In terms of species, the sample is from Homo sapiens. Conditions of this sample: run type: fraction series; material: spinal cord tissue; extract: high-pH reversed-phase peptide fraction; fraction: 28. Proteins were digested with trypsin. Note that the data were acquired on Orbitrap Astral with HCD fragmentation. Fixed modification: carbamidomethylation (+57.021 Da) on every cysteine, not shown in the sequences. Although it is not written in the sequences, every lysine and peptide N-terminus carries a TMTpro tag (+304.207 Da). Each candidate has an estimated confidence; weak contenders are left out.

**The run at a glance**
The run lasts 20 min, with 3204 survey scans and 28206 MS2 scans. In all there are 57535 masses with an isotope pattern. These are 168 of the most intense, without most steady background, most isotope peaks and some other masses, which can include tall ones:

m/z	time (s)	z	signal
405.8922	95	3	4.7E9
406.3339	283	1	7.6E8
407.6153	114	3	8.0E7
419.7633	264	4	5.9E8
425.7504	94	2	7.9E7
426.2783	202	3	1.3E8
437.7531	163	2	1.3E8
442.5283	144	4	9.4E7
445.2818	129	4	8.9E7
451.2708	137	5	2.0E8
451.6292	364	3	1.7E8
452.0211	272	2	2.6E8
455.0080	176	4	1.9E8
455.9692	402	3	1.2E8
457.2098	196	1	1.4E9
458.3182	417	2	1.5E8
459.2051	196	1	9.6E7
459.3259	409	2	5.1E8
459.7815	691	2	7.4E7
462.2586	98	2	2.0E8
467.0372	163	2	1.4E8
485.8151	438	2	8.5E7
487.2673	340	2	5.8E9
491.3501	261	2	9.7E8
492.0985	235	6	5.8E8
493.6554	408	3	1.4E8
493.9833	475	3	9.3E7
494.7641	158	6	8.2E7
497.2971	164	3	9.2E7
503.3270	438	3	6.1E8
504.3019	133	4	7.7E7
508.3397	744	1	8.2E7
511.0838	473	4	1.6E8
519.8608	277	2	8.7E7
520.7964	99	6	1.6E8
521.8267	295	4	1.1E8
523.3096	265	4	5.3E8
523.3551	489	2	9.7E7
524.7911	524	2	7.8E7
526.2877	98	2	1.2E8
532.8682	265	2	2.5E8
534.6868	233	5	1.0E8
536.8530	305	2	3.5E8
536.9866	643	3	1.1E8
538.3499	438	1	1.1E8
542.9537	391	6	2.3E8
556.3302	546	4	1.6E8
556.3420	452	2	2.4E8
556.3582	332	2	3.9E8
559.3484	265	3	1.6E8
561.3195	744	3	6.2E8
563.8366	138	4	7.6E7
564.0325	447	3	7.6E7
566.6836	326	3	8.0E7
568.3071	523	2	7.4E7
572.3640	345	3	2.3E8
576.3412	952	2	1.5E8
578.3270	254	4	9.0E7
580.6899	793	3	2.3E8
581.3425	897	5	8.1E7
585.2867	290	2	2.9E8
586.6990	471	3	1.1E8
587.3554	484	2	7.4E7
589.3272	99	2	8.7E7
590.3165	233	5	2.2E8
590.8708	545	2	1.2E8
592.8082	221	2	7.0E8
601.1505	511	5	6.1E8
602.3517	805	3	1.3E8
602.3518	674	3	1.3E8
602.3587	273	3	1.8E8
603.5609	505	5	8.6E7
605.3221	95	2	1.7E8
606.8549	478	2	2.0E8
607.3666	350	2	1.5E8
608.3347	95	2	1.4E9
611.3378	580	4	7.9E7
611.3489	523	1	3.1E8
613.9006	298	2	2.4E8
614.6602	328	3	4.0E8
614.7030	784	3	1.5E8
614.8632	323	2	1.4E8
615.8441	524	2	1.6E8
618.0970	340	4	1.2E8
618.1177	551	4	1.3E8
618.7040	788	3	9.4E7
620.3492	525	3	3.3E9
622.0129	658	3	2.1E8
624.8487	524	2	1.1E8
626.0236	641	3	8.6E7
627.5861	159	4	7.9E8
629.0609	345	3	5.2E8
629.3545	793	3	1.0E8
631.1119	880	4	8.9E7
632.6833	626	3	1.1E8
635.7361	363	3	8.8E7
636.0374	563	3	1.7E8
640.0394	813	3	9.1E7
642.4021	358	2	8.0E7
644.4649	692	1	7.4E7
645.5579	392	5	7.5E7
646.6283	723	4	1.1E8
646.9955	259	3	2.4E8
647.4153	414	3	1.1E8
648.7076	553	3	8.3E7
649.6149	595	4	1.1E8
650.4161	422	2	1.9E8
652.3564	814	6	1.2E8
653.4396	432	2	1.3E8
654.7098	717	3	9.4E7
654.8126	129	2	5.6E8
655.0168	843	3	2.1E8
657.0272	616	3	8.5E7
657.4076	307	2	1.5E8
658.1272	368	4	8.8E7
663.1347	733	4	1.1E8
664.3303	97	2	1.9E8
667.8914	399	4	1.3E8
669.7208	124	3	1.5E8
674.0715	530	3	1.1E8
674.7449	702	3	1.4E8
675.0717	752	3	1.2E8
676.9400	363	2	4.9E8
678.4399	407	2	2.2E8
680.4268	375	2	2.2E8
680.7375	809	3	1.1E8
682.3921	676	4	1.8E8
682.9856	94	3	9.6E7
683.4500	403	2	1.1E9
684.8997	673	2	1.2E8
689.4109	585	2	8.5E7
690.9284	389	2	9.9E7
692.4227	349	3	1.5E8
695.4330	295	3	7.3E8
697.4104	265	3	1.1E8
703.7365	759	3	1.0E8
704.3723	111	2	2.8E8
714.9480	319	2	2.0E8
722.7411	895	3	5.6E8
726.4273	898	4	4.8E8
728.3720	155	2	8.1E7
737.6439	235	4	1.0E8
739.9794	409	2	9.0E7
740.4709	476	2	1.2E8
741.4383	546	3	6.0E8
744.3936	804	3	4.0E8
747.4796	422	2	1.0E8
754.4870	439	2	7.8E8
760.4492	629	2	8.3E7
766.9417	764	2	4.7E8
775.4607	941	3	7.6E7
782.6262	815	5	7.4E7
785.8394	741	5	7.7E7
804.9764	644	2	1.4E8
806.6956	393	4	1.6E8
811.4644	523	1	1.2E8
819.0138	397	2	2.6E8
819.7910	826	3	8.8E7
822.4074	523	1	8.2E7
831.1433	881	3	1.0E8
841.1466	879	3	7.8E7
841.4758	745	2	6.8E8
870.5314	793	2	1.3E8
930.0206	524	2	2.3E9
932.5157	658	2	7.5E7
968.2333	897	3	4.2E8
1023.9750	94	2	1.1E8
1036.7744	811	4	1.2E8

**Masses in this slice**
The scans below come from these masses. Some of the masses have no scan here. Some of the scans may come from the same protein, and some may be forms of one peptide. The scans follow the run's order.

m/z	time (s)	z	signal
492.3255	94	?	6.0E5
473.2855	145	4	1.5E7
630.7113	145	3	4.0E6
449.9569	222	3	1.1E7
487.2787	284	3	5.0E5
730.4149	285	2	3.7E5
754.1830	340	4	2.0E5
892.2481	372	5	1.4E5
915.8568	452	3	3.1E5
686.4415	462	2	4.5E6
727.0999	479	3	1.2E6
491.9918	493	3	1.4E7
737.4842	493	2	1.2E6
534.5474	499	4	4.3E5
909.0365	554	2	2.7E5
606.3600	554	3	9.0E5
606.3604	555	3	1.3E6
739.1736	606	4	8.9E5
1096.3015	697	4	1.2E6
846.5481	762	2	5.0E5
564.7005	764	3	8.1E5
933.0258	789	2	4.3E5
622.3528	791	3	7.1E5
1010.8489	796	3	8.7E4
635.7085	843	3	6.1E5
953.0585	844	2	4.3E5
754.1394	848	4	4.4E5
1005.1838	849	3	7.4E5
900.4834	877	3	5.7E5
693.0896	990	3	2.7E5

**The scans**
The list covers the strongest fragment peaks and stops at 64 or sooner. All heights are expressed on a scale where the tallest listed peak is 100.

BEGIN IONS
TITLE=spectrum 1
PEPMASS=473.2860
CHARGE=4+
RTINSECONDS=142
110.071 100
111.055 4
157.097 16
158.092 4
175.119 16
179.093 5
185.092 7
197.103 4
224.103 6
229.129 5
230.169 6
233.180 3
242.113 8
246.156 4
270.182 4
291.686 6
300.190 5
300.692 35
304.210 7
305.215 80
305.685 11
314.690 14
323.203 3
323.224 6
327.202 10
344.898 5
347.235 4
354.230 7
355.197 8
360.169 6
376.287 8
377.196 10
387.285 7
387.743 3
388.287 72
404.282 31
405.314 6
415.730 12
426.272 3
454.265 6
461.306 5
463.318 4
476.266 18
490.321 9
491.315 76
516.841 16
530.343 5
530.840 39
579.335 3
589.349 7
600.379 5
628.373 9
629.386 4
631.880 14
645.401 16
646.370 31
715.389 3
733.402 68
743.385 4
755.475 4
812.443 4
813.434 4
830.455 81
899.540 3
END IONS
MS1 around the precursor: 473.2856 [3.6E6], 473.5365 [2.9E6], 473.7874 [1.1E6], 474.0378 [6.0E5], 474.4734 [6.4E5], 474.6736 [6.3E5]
What each peak is:
* 110.071 = imm(H)
* 157.097 = internal-PS-CO
* 158.092 = y(1)-NH3
* 175.119 = y(1)
* 185.092 = internal-PS
* 224.103 = internal-PSG-H2O
* 229.129 = y(2)-NH3
* 242.113 = internal-PSG
* 246.156 = y(2)
* 270.182 = internal-GLV
* 305.215 = intact tag
* 305.685 = b(3)-H2O 2+
* 314.690 = b(3) 2+
* 354.230 = b(4) 3+
* 355.197 = internal-PSGL
* 360.169 = y(3)-NH3
* 376.287 = a(1)
* 377.196 = y(3)
* 404.282 = b(1)
* 415.730 = y(8) 2+
* 454.265 = internal-PSGLV
* 463.318 = a(2)
* 476.266 = y(4)
* 491.315 = b(2)
* 530.840 = b(4) 2+
* 589.349 = y(5)
* 600.379 = a(3)
* 628.373 = b(3)
* 631.880 = y(9) 2+
* 646.370 = y(6)
* 715.389 = y(7)-H2O
* 733.402 = y(7)
* 812.443 = y(8)-H2O
* 813.434 = y(8)-NH3
* 830.455 = y(8)
Likeliest peptide: VSHKPSGLVMAR (almost certain, 99%)
From: Dual specificity mitogen-activated protein kinase kinase 1 (MAP2K1, Q02750)

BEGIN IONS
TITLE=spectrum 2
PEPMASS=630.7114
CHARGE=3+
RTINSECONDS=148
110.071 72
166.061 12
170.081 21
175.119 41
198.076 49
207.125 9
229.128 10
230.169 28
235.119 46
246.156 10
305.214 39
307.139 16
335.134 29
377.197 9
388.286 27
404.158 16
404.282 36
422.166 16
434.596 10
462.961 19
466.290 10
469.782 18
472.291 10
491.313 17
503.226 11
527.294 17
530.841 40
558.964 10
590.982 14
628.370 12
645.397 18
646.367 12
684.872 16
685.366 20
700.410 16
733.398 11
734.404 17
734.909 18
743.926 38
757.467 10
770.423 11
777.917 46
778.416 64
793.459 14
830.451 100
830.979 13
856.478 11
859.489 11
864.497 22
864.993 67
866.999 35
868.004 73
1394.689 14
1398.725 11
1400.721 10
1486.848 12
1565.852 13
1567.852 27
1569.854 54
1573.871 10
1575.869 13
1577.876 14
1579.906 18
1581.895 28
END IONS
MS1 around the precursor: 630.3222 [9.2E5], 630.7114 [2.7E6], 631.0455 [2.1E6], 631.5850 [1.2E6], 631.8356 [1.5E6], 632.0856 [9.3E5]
The same neutral mass as scan 1, in a different charge state and at about the same time. Shared peaks include scan 1's b(3), b(4) 2+, y(1), y(2), y(3), y(6), y(7) and y(8).
What each peak is:
* 110.071 = imm(H)
* 175.119 = y(1)
* 229.128 = y(2)-NH3
* 246.156 = y(2)
* 305.214 = intact tag
* 377.197 = y(3)
* 404.282 = b(1)
* 491.313 = b(2)
* 530.841 = b(4) 2+
* 628.370 = b(3)
* 646.367 = y(6)
* 700.410 = y(10) 2+
* 733.398 = y(7)
* 734.909 = y(11)-H2O 2+
* 743.926 = y(11) 2+
* 757.467 = b(9) 2+
* 830.451 = y(8)
* 1486.848 = y(11)
Likeliest peptide: VSHKPSGLVMAR (almost certain, 99%)
From: Dual specificity mitogen-activated protein kinase kinase 1 (MAP2K1, Q02750)

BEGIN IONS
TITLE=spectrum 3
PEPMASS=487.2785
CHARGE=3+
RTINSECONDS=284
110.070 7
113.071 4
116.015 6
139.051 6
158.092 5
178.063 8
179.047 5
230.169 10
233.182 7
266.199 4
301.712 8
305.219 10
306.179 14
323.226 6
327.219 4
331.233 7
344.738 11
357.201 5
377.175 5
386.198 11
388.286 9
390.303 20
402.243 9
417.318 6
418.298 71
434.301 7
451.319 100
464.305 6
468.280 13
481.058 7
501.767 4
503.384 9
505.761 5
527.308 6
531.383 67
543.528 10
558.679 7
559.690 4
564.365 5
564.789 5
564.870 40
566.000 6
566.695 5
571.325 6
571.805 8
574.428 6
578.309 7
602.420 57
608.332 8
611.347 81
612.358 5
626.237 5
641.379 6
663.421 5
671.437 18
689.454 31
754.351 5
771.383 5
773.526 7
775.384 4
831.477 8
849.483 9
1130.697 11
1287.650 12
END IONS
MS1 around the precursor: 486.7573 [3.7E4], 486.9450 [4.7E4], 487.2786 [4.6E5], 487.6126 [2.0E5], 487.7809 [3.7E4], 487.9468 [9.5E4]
What each peak is:
* 306.179 = y(2) 2+
* 386.198 = y(3) 2+
* 390.303 = a(1)
* 418.298 = b(1)
* 451.319 = y(1)
* 503.384 = a(2)
* 531.383 = b(2)
* 574.428 = a(3)
* 602.420 = b(3)
* 611.347 = y(2)
* 671.437 = b(4)-H2O
* 689.454 = b(4)
* 754.351 = y(3)-NH3
* 771.383 = y(3)
* 831.477 = b(5)-H2O
* 849.483 = b(5)
Likeliest peptide: LLASCCK (almost certain, 99%)
From: Syntaxin-binding protein 3 (STXBP3, O00186)

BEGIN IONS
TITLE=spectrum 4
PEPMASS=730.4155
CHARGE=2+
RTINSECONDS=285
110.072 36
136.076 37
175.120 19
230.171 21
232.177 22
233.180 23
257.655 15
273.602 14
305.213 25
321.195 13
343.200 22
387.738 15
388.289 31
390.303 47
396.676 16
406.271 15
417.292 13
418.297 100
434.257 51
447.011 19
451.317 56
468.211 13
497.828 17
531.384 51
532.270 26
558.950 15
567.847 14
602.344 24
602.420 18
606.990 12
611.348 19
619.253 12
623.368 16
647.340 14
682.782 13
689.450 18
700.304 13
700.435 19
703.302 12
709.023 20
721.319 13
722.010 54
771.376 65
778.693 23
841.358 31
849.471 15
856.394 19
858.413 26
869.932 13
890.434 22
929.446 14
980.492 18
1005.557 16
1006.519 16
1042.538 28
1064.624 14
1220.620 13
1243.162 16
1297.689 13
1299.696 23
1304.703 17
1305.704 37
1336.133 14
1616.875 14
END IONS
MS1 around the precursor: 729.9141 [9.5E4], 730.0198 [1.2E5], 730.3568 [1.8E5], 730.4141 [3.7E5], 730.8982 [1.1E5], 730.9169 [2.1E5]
Same neutral mass as scan 3, at another charge and at about the same time. Shared peaks include scan 3's b(1), b(2), b(3), b(4), b(5), y(1), y(2) and y(3).
What each peak is:
* 305.213 = intact tag
* 390.303 = a(1)
* 418.297 = b(1)
* 451.317 = y(1)
* 531.384 = b(2)
* 602.420 = b(3)
* 611.348 = y(2)
* 689.450 = b(4)
* 771.376 = y(3)
* 849.471 = b(5)
* 858.413 = y(4)
* 929.446 = y(5)
* 1042.538 = y(6)
Likeliest peptide: LLASCCK (almost certain, 99%)
From: Syntaxin-binding protein 3 (STXBP3, O00186)

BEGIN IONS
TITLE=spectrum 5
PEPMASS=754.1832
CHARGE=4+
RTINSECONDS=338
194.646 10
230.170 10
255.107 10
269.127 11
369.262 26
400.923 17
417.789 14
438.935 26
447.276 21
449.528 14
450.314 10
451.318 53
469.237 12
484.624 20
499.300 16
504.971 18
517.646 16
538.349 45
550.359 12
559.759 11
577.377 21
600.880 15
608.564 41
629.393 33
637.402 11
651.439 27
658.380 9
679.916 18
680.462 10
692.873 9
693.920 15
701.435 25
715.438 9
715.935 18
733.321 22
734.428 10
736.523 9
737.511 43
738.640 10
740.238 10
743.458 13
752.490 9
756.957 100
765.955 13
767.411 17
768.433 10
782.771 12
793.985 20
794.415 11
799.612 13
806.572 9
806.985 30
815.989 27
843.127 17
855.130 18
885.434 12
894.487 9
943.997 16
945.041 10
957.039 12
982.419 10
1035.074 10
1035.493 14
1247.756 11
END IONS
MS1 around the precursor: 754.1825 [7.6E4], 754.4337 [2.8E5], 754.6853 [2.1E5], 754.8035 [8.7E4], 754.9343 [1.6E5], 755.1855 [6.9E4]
What each peak is:
* 369.262 = b(1) 2+
* 417.789 = b(2) 2+
* 451.318 = y(1)
* 538.349 = y(2)
* 550.359 = b(5) 2+
* 600.880 = b(6) 2+
* 629.393 = b(7) 2+
* 651.439 = y(3)
* 679.916 = b(8) 2+
* 692.873 = y(11) 2+
* 715.438 = b(9) 2+
* 737.511 = b(1)
* 752.490 = y(4)
* 756.957 = b(10)-H2O 2+
* 765.955 = b(10) 2+
* 806.572 = a(2)
* 806.985 = b(11)-NH3 2+
* 945.041 = b(13) 2+
Likeliest peptide: KPPPATGTATVMQTGGSATLSK (almost certain, 99%)
From: Neuron navigator 1 (NAV1, Q8NEY1)

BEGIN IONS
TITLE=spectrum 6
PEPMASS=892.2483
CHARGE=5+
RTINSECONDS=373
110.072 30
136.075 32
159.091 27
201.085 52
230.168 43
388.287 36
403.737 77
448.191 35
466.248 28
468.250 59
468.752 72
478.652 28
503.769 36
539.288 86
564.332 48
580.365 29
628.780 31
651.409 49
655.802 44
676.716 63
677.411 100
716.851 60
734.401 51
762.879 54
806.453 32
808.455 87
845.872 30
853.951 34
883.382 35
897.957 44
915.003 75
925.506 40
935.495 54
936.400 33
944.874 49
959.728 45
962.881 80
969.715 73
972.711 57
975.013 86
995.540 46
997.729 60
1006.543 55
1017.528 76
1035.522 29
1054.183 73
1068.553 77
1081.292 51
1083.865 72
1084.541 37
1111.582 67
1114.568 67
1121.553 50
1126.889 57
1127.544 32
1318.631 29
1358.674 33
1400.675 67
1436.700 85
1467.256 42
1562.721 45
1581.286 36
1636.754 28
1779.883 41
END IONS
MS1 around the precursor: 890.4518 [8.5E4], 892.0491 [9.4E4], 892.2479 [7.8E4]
What each peak is:
* 564.332 = b(3)
* 580.365 = y(2)
* 651.409 = y(3)
* 677.411 = b(4)
* 806.453 = b(5)
* 935.495 = b(6)
* 1006.543 = b(7)
* 1083.865 = y(21) 3+
* 1114.568 = p 4+
* 1126.889 = y(22) 3+
* 1581.286 = y(20)-NH3 2+
Likeliest peptide: TTGLEEAAEAETAKDN(+0.98)GEAEDQEEKEDAEK as its M+2 isotope (highly likely, 85%)
From: SRSF protein kinase 2 (SRPK2, P78362)

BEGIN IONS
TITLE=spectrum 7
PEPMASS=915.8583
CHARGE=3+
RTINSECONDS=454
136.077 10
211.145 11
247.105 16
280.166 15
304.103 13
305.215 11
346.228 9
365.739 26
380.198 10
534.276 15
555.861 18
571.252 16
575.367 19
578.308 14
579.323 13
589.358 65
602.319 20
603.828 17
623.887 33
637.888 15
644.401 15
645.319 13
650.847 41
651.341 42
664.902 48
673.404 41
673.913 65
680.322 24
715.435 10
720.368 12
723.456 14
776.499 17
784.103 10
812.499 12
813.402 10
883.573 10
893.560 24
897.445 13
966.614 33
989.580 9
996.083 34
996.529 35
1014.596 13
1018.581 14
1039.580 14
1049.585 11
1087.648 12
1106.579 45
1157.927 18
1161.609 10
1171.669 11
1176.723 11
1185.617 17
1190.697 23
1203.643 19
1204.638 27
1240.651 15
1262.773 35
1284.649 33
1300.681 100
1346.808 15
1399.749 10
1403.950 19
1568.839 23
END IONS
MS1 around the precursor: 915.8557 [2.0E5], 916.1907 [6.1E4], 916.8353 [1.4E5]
What each peak is:
* 136.077 = imm(Y)
* 305.215 = intact tag
* 589.358 = b(5) 2+
* 602.319 = y(11) 2+
* 637.888 = b(6) 2+
* 644.401 = internal-KPN
* 650.847 = y(12) 2+
* 673.404 = b(7) 2+
* 966.614 = b(3)
* 1106.579 = y(10)
* 1185.617 = y(11)-H2O
* 1203.643 = y(11)
* 1204.638 = y(11) isotope
* 1300.681 = y(12)
* 1399.749 = y(13)
Likeliest peptide: TQKPNPAVPPPLSSSPLYSR as its M+1 isotope (highly likely, 90%)
From: GATOR1 complex protein DEPDC5 (DEPDC5, O75140)

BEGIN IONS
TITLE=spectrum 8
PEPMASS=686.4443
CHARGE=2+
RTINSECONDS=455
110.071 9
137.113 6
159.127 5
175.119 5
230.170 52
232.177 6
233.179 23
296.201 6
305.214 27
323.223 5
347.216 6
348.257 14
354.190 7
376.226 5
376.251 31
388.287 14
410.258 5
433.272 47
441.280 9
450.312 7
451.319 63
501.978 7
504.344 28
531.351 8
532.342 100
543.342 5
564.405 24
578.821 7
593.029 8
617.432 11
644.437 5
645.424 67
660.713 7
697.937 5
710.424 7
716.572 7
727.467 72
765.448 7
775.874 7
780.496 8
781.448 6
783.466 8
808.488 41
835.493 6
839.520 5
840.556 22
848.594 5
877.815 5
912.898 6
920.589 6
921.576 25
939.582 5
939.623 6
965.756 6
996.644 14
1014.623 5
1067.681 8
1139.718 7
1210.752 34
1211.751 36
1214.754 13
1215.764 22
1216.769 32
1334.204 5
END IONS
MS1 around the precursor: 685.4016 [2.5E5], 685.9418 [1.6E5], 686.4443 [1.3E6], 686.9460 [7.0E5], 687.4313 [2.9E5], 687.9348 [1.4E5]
What each peak is:
* 305.214 = intact tag
* 348.257 = a(1)
* 376.226 = internal-VIY
* 376.251 = b(1)
* 433.272 = b(2)
* 451.319 = y(1)
* 504.344 = a(3)
* 532.342 = b(3)
* 564.405 = y(2)
* 617.432 = a(4)
* 645.424 = b(4)
* 727.467 = y(3)
* 780.496 = a(5)
* 808.488 = b(5)
* 840.556 = y(4)
* 921.576 = b(6)
* 939.623 = y(5)
* 996.644 = y(6)
Likeliest peptide: AGVIYLK (almost certain, 99%)
From: Importin-7 (IPO7, O95373)

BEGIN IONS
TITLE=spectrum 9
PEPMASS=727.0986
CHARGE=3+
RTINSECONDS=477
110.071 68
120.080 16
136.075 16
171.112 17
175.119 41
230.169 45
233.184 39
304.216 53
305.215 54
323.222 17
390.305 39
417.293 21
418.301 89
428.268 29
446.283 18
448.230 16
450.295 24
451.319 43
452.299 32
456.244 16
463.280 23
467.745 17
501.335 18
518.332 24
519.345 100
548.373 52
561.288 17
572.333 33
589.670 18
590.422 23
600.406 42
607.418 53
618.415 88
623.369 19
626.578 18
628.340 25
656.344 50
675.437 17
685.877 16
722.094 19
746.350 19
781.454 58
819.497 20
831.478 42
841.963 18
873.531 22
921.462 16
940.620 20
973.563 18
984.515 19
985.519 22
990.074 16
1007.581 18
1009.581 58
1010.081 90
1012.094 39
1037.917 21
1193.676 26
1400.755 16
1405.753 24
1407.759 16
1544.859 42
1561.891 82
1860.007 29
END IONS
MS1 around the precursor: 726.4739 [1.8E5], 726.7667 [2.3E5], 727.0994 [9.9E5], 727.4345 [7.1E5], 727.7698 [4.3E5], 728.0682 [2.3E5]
What each peak is:
* 175.119 = y(1)
* 304.216 = y(2) 2+
* 305.215 = intact tag
* 390.305 = a(1)
* 418.301 = b(1)
* 456.244 = internal-PTGLS
* 501.335 = b(2)-H2O
* 519.345 = b(2)
* 590.422 = a(3)
* 600.406 = b(3)-H2O
* 607.418 = y(2)
* 618.415 = b(3)
* 781.454 = y(12) 2+
* 819.497 = y(4)
* 873.531 = b(6)
* 1007.581 = y(6)
* 1193.676 = y(8)
* 1544.859 = y(12)-NH3
* 1561.891 = y(12)
Likeliest peptide: LTVPTGLSVTSPDKR (almost certain, 99%)
From: Anion exchange protein 3 (SLC4A3, P48751)

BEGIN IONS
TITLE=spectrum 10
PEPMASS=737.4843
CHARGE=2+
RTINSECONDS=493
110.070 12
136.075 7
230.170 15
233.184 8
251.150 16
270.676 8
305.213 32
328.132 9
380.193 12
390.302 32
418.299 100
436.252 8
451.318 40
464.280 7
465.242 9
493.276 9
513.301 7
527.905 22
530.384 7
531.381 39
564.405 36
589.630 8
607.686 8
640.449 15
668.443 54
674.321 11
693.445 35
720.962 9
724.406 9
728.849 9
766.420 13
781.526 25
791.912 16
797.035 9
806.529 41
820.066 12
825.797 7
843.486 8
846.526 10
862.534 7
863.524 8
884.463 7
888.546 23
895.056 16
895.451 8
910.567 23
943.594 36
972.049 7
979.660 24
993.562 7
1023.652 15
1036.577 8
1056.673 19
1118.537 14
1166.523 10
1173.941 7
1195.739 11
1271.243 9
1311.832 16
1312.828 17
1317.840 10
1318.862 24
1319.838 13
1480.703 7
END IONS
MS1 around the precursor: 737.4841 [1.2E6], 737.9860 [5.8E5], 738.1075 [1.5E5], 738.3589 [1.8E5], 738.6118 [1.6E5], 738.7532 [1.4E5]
What each peak is:
* 110.070 = imm(H)
* 251.150 = internal-IH
* 305.213 = intact tag
* 380.193 = internal-HLE
* 390.302 = a(1)
* 418.299 = b(1)
* 451.318 = y(1)
* 493.276 = internal-IHLE
* 531.381 = b(2)
* 564.405 = y(2)
* 640.449 = a(3)
* 668.443 = b(3)
* 693.445 = y(3)
* 781.526 = b(4)
* 806.529 = y(4)
* 910.567 = b(5)
* 943.594 = y(5)
* 1023.652 = b(6)
* 1056.673 = y(6)
Likeliest peptide: LIHLEIK (almost certain, 98%)
From: Dual specificity mitogen-activated protein kinase kinase 1 (MAP2K1, Q02750) (or a close relative)

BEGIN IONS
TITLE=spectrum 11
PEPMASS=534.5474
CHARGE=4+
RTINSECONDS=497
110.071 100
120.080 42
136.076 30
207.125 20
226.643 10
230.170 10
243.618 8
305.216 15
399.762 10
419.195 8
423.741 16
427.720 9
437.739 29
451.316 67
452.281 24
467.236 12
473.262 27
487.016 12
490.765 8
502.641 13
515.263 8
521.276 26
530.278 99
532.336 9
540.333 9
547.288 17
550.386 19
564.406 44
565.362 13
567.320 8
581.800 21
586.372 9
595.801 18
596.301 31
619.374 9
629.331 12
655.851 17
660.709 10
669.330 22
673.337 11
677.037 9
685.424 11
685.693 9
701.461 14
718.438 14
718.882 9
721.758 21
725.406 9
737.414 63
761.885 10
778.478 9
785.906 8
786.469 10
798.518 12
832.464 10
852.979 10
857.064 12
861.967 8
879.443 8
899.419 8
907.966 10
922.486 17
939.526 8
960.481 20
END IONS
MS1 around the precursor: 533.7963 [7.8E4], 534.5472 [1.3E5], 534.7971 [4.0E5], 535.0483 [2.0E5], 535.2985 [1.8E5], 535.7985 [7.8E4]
What each peak is:
* 110.071 = imm(H)
* 120.080 = imm(F)
* 305.216 = intact tag
* 399.762 = y(4) 2+
* 437.739 = b(5) 2+
* 451.316 = y(1)
* 452.281 = b(1)
* 473.262 = b(6) 2+
* 521.276 = b(7)-H2O 2+
* 530.278 = b(7) 2+
* 564.406 = y(2)
* 565.362 = b(2)
* 595.801 = b(8) 2+
* 669.330 = b(9) 2+
* 701.461 = y(3)
* 737.414 = b(4)
* 785.906 = y(11) 2+
* 798.518 = y(4)
Likeliest peptide: FIGDHANMFPHLK (almost certain, 99%)
From: UDP-N-acetylglucosamine--peptide N-acetylglucosaminyltransferase 110 kDa subunit (OGT, O15294)

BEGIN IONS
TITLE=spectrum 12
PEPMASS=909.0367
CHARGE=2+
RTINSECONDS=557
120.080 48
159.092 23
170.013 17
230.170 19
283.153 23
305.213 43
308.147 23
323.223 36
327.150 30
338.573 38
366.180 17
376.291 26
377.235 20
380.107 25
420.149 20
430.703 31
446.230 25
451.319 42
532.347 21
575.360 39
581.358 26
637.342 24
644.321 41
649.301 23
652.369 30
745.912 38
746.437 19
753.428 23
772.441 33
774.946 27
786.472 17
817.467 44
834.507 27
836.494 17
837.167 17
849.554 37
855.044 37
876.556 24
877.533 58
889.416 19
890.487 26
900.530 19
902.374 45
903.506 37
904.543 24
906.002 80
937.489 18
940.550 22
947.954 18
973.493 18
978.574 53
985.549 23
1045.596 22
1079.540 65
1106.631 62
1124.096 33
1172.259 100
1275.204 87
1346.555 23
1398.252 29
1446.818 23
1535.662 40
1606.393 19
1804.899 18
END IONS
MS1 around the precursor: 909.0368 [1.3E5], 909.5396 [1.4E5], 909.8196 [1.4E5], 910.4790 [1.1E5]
What each peak is:
* 305.213 = intact tag
* 451.319 = y(1)
* 746.437 = b(5)-H2O
* 877.533 = b(6)
* 900.530 = p-NH3 2+
* 940.550 = y(5)
* 978.574 = b(7)
* 1106.631 = b(8)
Likeliest peptide: TSLSALTQLM(+15.99)K (highly likely, 90%)
From: Syntaxin-binding protein 3 (STXBP3, O00186)

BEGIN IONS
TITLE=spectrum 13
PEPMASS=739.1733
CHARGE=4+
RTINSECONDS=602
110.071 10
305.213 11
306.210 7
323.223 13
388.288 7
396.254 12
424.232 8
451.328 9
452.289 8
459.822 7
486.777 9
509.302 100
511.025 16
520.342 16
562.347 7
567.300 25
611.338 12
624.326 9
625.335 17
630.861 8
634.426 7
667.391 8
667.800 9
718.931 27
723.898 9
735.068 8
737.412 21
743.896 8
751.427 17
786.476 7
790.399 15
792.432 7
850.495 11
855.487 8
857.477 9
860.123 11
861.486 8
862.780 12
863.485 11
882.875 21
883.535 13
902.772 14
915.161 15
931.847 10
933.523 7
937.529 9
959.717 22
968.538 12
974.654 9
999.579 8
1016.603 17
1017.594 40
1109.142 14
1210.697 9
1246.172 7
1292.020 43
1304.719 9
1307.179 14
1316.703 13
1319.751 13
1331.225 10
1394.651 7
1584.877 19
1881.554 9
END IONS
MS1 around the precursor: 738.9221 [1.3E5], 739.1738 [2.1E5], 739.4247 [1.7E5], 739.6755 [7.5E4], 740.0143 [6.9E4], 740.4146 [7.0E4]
What each peak is:
* 305.213 = intact tag
* 396.254 = y(4) 2+
* 509.302 = b(2)
* 624.326 = b(3)
* 625.335 = b(3) isotope
* 737.412 = b(4)
* 743.896 = y(10) 2+
* 792.432 = y(11) 2+
* 850.495 = b(5)
* 937.529 = b(6)
* 968.538 = b(12) 2+
* 999.579 = y(6)-H2O
* 1017.594 = y(6)
Likeliest peptide: FGDLISKPPAWDPEKPSR as its M+1 isotope (almost certain, 99%)
From: Anion exchange protein 3 (SLC4A3, P48751)

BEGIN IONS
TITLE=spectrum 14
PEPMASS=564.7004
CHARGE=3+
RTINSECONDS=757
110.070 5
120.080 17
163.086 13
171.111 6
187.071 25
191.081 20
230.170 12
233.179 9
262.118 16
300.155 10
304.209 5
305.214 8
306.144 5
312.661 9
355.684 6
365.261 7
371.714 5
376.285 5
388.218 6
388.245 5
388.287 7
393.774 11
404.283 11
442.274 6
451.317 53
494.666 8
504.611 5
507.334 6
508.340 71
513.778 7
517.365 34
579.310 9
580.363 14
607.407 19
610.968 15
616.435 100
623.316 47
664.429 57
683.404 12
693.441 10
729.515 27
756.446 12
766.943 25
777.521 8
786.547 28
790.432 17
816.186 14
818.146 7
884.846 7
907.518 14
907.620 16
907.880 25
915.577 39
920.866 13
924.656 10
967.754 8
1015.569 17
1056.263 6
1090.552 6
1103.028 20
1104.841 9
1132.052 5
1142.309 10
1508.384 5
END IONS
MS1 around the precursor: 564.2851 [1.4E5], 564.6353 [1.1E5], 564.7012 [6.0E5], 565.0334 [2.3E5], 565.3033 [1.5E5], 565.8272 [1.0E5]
What each peak is:
* 171.111 = internal-IG
* 187.071 = internal-GE
* 300.155 = internal-IGE
* 304.209 = y(3) 2+
* 305.214 = intact tag
* 376.285 = a(1)
* 404.283 = b(1)
* 451.317 = y(1)
* 508.340 = y(2)
* 517.365 = b(2)
* 607.407 = y(3)
* 616.435 = b(3)
* 664.429 = y(4)
* 729.515 = b(4)
* 777.521 = y(5)
* 786.547 = b(5)
* 915.577 = b(6)
Likeliest peptide: VLVIGELGVGK (almost certain, 99%)
From: Ras-related protein Rab-32 (RAB32, Q13637)

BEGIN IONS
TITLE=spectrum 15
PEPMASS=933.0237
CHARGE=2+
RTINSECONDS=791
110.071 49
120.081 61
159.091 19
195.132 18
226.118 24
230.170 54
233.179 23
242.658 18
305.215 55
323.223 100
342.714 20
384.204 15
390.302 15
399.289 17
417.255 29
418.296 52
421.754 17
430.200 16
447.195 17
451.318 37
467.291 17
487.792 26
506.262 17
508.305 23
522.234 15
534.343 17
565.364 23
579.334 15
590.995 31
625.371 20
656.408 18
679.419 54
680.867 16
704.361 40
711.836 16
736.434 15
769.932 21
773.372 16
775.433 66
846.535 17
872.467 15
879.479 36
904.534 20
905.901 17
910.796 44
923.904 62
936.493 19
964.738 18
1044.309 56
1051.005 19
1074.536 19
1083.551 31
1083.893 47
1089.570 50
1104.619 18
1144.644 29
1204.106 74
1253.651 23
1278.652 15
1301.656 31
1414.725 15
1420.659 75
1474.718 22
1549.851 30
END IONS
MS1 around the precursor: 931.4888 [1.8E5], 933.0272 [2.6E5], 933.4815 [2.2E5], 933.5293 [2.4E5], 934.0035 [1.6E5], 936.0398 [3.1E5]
What each peak is:
* 120.081 = imm(F)
* 305.215 = intact tag
* 390.302 = a(1)
* 418.296 = b(1)
* 451.318 = y(1)
* 565.364 = b(2)
* 679.419 = b(3)
* 736.434 = b(4)
* 936.493 = b(6)-H2O
* 1083.551 = b(7)
* 1301.656 = b(9)
* 1414.725 = b(10)
Likeliest peptide: LFNGSMEAFIK (almost certain, 99%)
From: SLIT-ROBO Rho GTPase-activating protein 3 (SRGAP3, O43295)

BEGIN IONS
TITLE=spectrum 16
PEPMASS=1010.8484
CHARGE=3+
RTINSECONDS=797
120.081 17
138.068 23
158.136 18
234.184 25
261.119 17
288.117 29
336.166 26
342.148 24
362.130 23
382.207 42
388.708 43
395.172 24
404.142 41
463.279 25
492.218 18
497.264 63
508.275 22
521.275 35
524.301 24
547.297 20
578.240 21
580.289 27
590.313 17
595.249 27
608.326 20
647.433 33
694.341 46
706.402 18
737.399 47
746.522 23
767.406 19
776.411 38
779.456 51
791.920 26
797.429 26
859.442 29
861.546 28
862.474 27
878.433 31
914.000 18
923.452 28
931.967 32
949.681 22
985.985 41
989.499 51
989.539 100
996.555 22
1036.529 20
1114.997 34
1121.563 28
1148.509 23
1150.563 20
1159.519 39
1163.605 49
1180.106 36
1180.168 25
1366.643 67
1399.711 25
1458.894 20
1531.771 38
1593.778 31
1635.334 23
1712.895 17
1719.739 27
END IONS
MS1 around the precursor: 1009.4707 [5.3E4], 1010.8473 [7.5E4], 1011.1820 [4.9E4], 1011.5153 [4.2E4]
What each peak is:
* 547.297 = y(4)
* 590.313 = b(3)-H2O
* 608.326 = b(3)
* 776.411 = b(5)
* 859.442 = b(6)-CH4SO
* 923.452 = b(6)
* 931.967 = y(16)-NH3 2+
* 1036.529 = b(7)
* 1150.563 = b(8)
* 1163.605 = y(9)
* 1531.771 = b(12)
Likeliest peptide: SDTPAM(+15.99)LNPANVPTHLMVLCCVLR as its M+1 isotope (highly likely, 90%)
From: Constitutive coactivator of PPAR-gamma-like protein 1 (FAM120A, Q9NZB2)

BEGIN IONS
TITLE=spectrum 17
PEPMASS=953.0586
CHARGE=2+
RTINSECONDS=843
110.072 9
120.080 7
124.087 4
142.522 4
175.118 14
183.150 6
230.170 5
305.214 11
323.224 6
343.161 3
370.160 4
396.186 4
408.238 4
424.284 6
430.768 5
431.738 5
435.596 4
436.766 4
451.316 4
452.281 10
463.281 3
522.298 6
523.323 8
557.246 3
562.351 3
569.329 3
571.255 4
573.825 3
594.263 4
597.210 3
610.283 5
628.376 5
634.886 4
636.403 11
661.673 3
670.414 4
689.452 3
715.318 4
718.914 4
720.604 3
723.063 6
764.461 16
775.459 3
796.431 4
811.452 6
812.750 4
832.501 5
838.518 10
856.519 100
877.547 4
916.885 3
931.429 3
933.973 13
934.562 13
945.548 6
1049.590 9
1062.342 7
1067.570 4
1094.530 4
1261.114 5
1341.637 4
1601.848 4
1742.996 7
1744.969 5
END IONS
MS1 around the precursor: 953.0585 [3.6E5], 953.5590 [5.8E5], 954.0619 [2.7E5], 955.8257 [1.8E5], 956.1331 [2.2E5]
What each peak is:
* 120.080 = imm(F)
* 175.118 = y(1)
* 305.214 = intact tag
* 343.161 = internal-PSTG
* 424.284 = a(1)
* 452.281 = b(1)
* 523.323 = b(2)
* 569.329 = internal-PSTGLL
* 636.403 = b(3)
* 718.914 = y(14)-NH3 2+
* 764.461 = b(4)
* 838.518 = y(8)-H2O
* 856.519 = y(8)
* 877.547 = b(5)
* 934.562 = b(6)
* 1049.590 = b(7)
Likeliest peptide: FALQLGDPSTGLLIR (almost certain, 99%)
From: tRNA 2'-phosphotransferase 1 (TRPT1, Q86TN4)

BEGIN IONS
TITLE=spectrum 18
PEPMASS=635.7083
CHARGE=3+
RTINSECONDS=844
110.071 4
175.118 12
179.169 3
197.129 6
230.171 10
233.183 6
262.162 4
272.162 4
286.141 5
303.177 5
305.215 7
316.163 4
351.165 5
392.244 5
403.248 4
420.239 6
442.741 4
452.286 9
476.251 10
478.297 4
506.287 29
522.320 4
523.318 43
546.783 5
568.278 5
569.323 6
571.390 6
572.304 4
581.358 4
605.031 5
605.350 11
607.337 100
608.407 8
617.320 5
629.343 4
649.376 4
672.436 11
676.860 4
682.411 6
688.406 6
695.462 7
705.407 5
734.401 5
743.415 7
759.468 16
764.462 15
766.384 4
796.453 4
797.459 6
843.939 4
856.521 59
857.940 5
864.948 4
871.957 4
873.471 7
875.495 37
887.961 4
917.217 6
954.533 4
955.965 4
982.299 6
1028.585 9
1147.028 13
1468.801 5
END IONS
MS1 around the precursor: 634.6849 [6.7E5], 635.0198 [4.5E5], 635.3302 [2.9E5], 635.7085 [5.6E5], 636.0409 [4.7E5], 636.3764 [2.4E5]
Same neutral mass as scan 17, in a different charge state and at about the same time. Shared peaks include scan 17's b(2), b(4), y(1) and y(8).
What each peak is:
* 175.118 = y(1)
* 272.162 = internal-TGL
* 286.141 = internal-LGD
* 305.215 = intact tag
* 523.318 = b(2)
* 571.390 = y(5)
* 608.407 = a(3)
* 672.436 = y(6)
* 759.468 = y(7)
* 764.462 = b(4)
* 856.521 = y(8)
Likeliest peptide: FALQLGDPSTGLLIR (almost certain, 99%)
From: tRNA 2'-phosphotransferase 1 (TRPT1, Q86TN4)

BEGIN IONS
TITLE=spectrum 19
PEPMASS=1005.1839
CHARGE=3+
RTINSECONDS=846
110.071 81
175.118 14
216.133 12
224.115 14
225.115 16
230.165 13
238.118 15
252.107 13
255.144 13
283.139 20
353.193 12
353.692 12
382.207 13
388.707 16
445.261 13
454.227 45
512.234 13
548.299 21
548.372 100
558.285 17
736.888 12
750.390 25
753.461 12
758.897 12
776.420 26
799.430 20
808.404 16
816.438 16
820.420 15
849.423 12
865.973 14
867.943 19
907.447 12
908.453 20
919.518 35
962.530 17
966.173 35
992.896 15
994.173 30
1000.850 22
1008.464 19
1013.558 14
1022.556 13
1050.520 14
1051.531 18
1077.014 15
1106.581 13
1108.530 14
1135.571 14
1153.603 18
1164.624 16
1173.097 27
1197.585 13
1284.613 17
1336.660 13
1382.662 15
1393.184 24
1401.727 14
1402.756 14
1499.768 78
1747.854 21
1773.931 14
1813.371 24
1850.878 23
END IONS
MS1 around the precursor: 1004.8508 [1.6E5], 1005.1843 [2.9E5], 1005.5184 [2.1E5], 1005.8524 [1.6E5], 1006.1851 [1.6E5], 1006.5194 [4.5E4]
What each peak is:
* 110.071 = imm(H)
* 175.118 = y(1)
* 776.420 = b(5)
* 799.430 = y(13) 2+
* 820.420 = y(6)
* 907.447 = b(6)
* 1050.520 = y(8)
* 1051.531 = y(8) isotope
* 1401.727 = y(11)
Likeliest peptide: SDTPAMLNPANVPTHLMVLCCVLR (highly likely, 90%)
From: Constitutive coactivator of PPAR-gamma-like protein 1 (FAM120A, Q9NZB2)

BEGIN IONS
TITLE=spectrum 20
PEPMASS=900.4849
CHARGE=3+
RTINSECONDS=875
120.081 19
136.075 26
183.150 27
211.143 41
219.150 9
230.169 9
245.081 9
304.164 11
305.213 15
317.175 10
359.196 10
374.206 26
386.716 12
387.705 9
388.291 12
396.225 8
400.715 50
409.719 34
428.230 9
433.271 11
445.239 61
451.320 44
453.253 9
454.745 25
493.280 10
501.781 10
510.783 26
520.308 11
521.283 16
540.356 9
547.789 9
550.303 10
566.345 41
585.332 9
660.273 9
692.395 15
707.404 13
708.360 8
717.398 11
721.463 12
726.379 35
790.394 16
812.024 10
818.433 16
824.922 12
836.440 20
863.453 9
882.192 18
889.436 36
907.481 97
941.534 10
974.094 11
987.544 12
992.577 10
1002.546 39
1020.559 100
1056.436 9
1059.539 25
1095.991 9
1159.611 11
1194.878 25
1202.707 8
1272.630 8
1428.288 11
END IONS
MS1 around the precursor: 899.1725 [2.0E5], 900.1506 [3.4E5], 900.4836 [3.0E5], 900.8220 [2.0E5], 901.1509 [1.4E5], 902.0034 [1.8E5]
What each peak is:
* 120.081 = imm(F)
* 136.075 = imm(Y)
* 183.150 = internal-LP-CO
* 211.143 = internal-LP
* 304.164 = internal-FVG
* 305.213 = intact tag
* 374.206 = internal-PLY
* 433.271 = b(1)
* 451.320 = y(1)
* 520.308 = b(2)
* 566.345 = y(2)
* 708.360 = y(3)-H2O
* 726.379 = y(3)
* 818.433 = b(6)-H2O
* 836.440 = b(6)
* 889.436 = y(4)
* 907.481 = b(7)
* 1002.546 = b(8)-H2O
* 1020.559 = b(8)
* 1059.539 = y(6)
Likeliest peptide: QSGGTTALPLYFVGLYCDK as its M+1 isotope (almost certain, 99%)
From: Large ribosomal subunit protein mL44 (MRPL44, Q9H9J2)

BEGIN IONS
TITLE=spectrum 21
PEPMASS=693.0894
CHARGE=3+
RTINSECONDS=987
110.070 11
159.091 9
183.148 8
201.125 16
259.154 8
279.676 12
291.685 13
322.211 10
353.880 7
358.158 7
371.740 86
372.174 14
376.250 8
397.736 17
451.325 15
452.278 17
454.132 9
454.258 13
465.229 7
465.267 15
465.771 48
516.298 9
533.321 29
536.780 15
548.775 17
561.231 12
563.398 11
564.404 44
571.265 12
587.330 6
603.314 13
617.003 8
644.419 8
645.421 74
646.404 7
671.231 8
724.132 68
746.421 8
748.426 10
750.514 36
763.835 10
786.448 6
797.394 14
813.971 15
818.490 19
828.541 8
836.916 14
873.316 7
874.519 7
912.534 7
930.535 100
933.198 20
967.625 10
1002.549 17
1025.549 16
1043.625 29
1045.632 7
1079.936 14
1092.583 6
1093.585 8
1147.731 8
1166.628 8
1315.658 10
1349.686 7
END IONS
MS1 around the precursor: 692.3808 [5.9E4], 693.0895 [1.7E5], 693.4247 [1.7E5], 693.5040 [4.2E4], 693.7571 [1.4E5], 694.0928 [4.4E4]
What each peak is:
* 358.158 = internal-VEE
* 372.174 = internal-EEL
* 451.325 = y(1)
* 452.278 = y(5)-H2O 2+
* 516.298 = y(11) 3+
* 564.404 = y(2)
* 645.421 = b(3)
* 912.534 = b(6)-H2O
* 930.535 = b(6)
* 1043.625 = b(7)
* 1147.731 = y(7)
Likeliest peptide: IINPMGLLVEELK (highly likely, 90%)
From: Large ribosomal subunit protein mL44 (MRPL44, Q9H9J2)

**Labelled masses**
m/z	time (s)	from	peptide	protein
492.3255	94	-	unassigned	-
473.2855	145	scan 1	VSHKPSGLVMAR	MAP2K1
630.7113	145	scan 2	VSHKPSGLVMAR	MAP2K1
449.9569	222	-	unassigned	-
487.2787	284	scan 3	LLASCCK	STXBP3
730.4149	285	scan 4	LLASCCK	STXBP3
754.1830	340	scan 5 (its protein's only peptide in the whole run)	KPPPATGTATVMQTGGSATLSK	NAV1 (rests on one peptide)
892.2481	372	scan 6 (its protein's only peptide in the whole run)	TTGLEEAAEAETAKDN(+0.98)GEAEDQEEKEDAEK as its M+2 isotope	SRPK2 (rests on one peptide)
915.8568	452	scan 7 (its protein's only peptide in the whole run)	TQKPNPAVPPPLSSSPLYSR as its M+1 isotope	DEPDC5 (rests on one peptide)
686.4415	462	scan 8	AGVIYLK	IPO7
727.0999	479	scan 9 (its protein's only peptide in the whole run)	LTVPTGLSVTSPDKR	SLC4A3 (rests on one peptide)
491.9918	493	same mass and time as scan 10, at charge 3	LIHLEIK	MAP2K1 (or a close relative)
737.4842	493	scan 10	LIHLEIK	MAP2K1 (or a close relative)
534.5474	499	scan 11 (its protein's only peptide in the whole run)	FIGDHANMFPHLK	OGT (rests on one peptide)
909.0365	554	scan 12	TSLSALTQLM(+15.99)K	STXBP3
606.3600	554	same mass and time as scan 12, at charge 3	TSLSALTQLM(+15.99)K	STXBP3
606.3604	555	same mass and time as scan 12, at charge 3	TSLSALTQLM(+15.99)K	STXBP3
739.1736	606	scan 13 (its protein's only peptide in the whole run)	FGDLISKPPAWDPEKPSR as its M+1 isotope	SLC4A3 (rests on one peptide)
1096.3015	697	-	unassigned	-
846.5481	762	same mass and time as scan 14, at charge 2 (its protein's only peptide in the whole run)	VLVIGELGVGK	RAB32 (rests on one peptide)
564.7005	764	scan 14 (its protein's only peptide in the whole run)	VLVIGELGVGK	RAB32 (rests on one peptide)
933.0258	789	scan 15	LFNGSMEAFIK	SRGAP3
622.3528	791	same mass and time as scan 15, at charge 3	LFNGSMEAFIK	SRGAP3
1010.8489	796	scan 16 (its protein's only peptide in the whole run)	SDTPAM(+15.99)LNPANVPTHLMVLCCVLR as its M+1 isotope	FAM120A (rests on one peptide)
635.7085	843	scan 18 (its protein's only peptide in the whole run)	FALQLGDPSTGLLIR	TRPT1 (rests on one peptide)
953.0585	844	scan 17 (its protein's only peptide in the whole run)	FALQLGDPSTGLLIR	TRPT1 (rests on one peptide)
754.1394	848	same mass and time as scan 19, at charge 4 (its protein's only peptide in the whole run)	SDTPAMLNPANVPTHLMVLCCVLR	FAM120A (rests on one peptide)
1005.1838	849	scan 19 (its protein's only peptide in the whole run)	SDTPAMLNPANVPTHLMVLCCVLR	FAM120A (rests on one peptide)
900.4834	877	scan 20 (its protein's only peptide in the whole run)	QSGGTTALPLYFVGLYCDK as its M+1 isotope	MRPL44 (rests on one peptide)
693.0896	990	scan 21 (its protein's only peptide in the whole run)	IINPMGLLVEELK	MRPL44 (rests on one peptide)

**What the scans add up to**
- Scans 1, 2 and 10: 2 peptides of Dual specificity mitogen-activated protein kinase kinase 1 (MAP2K1, Q02750). These scans cover residues 85-96 and 98-104 of its 393 residues. 1 of the peptides could also come from a close relative.
- Scans 3, 4 and 12: 2 peptides of Syntaxin-binding protein 3 (STXBP3, O00186). These scans cover residues 44-50 and 322-332 of its 592 residues.
- Scans 9 and 13: 2 peptides of Anion exchange protein 3 (SLC4A3, P48751). These scans cover residues 47-64 and 954-968 of its 1232 residues.
- Scans 20 and 21: 2 peptides of Large ribosomal subunit protein mL44 (MRPL44, Q9H9J2). These scans cover residues 234-246 and 260-278 of its 332 residues.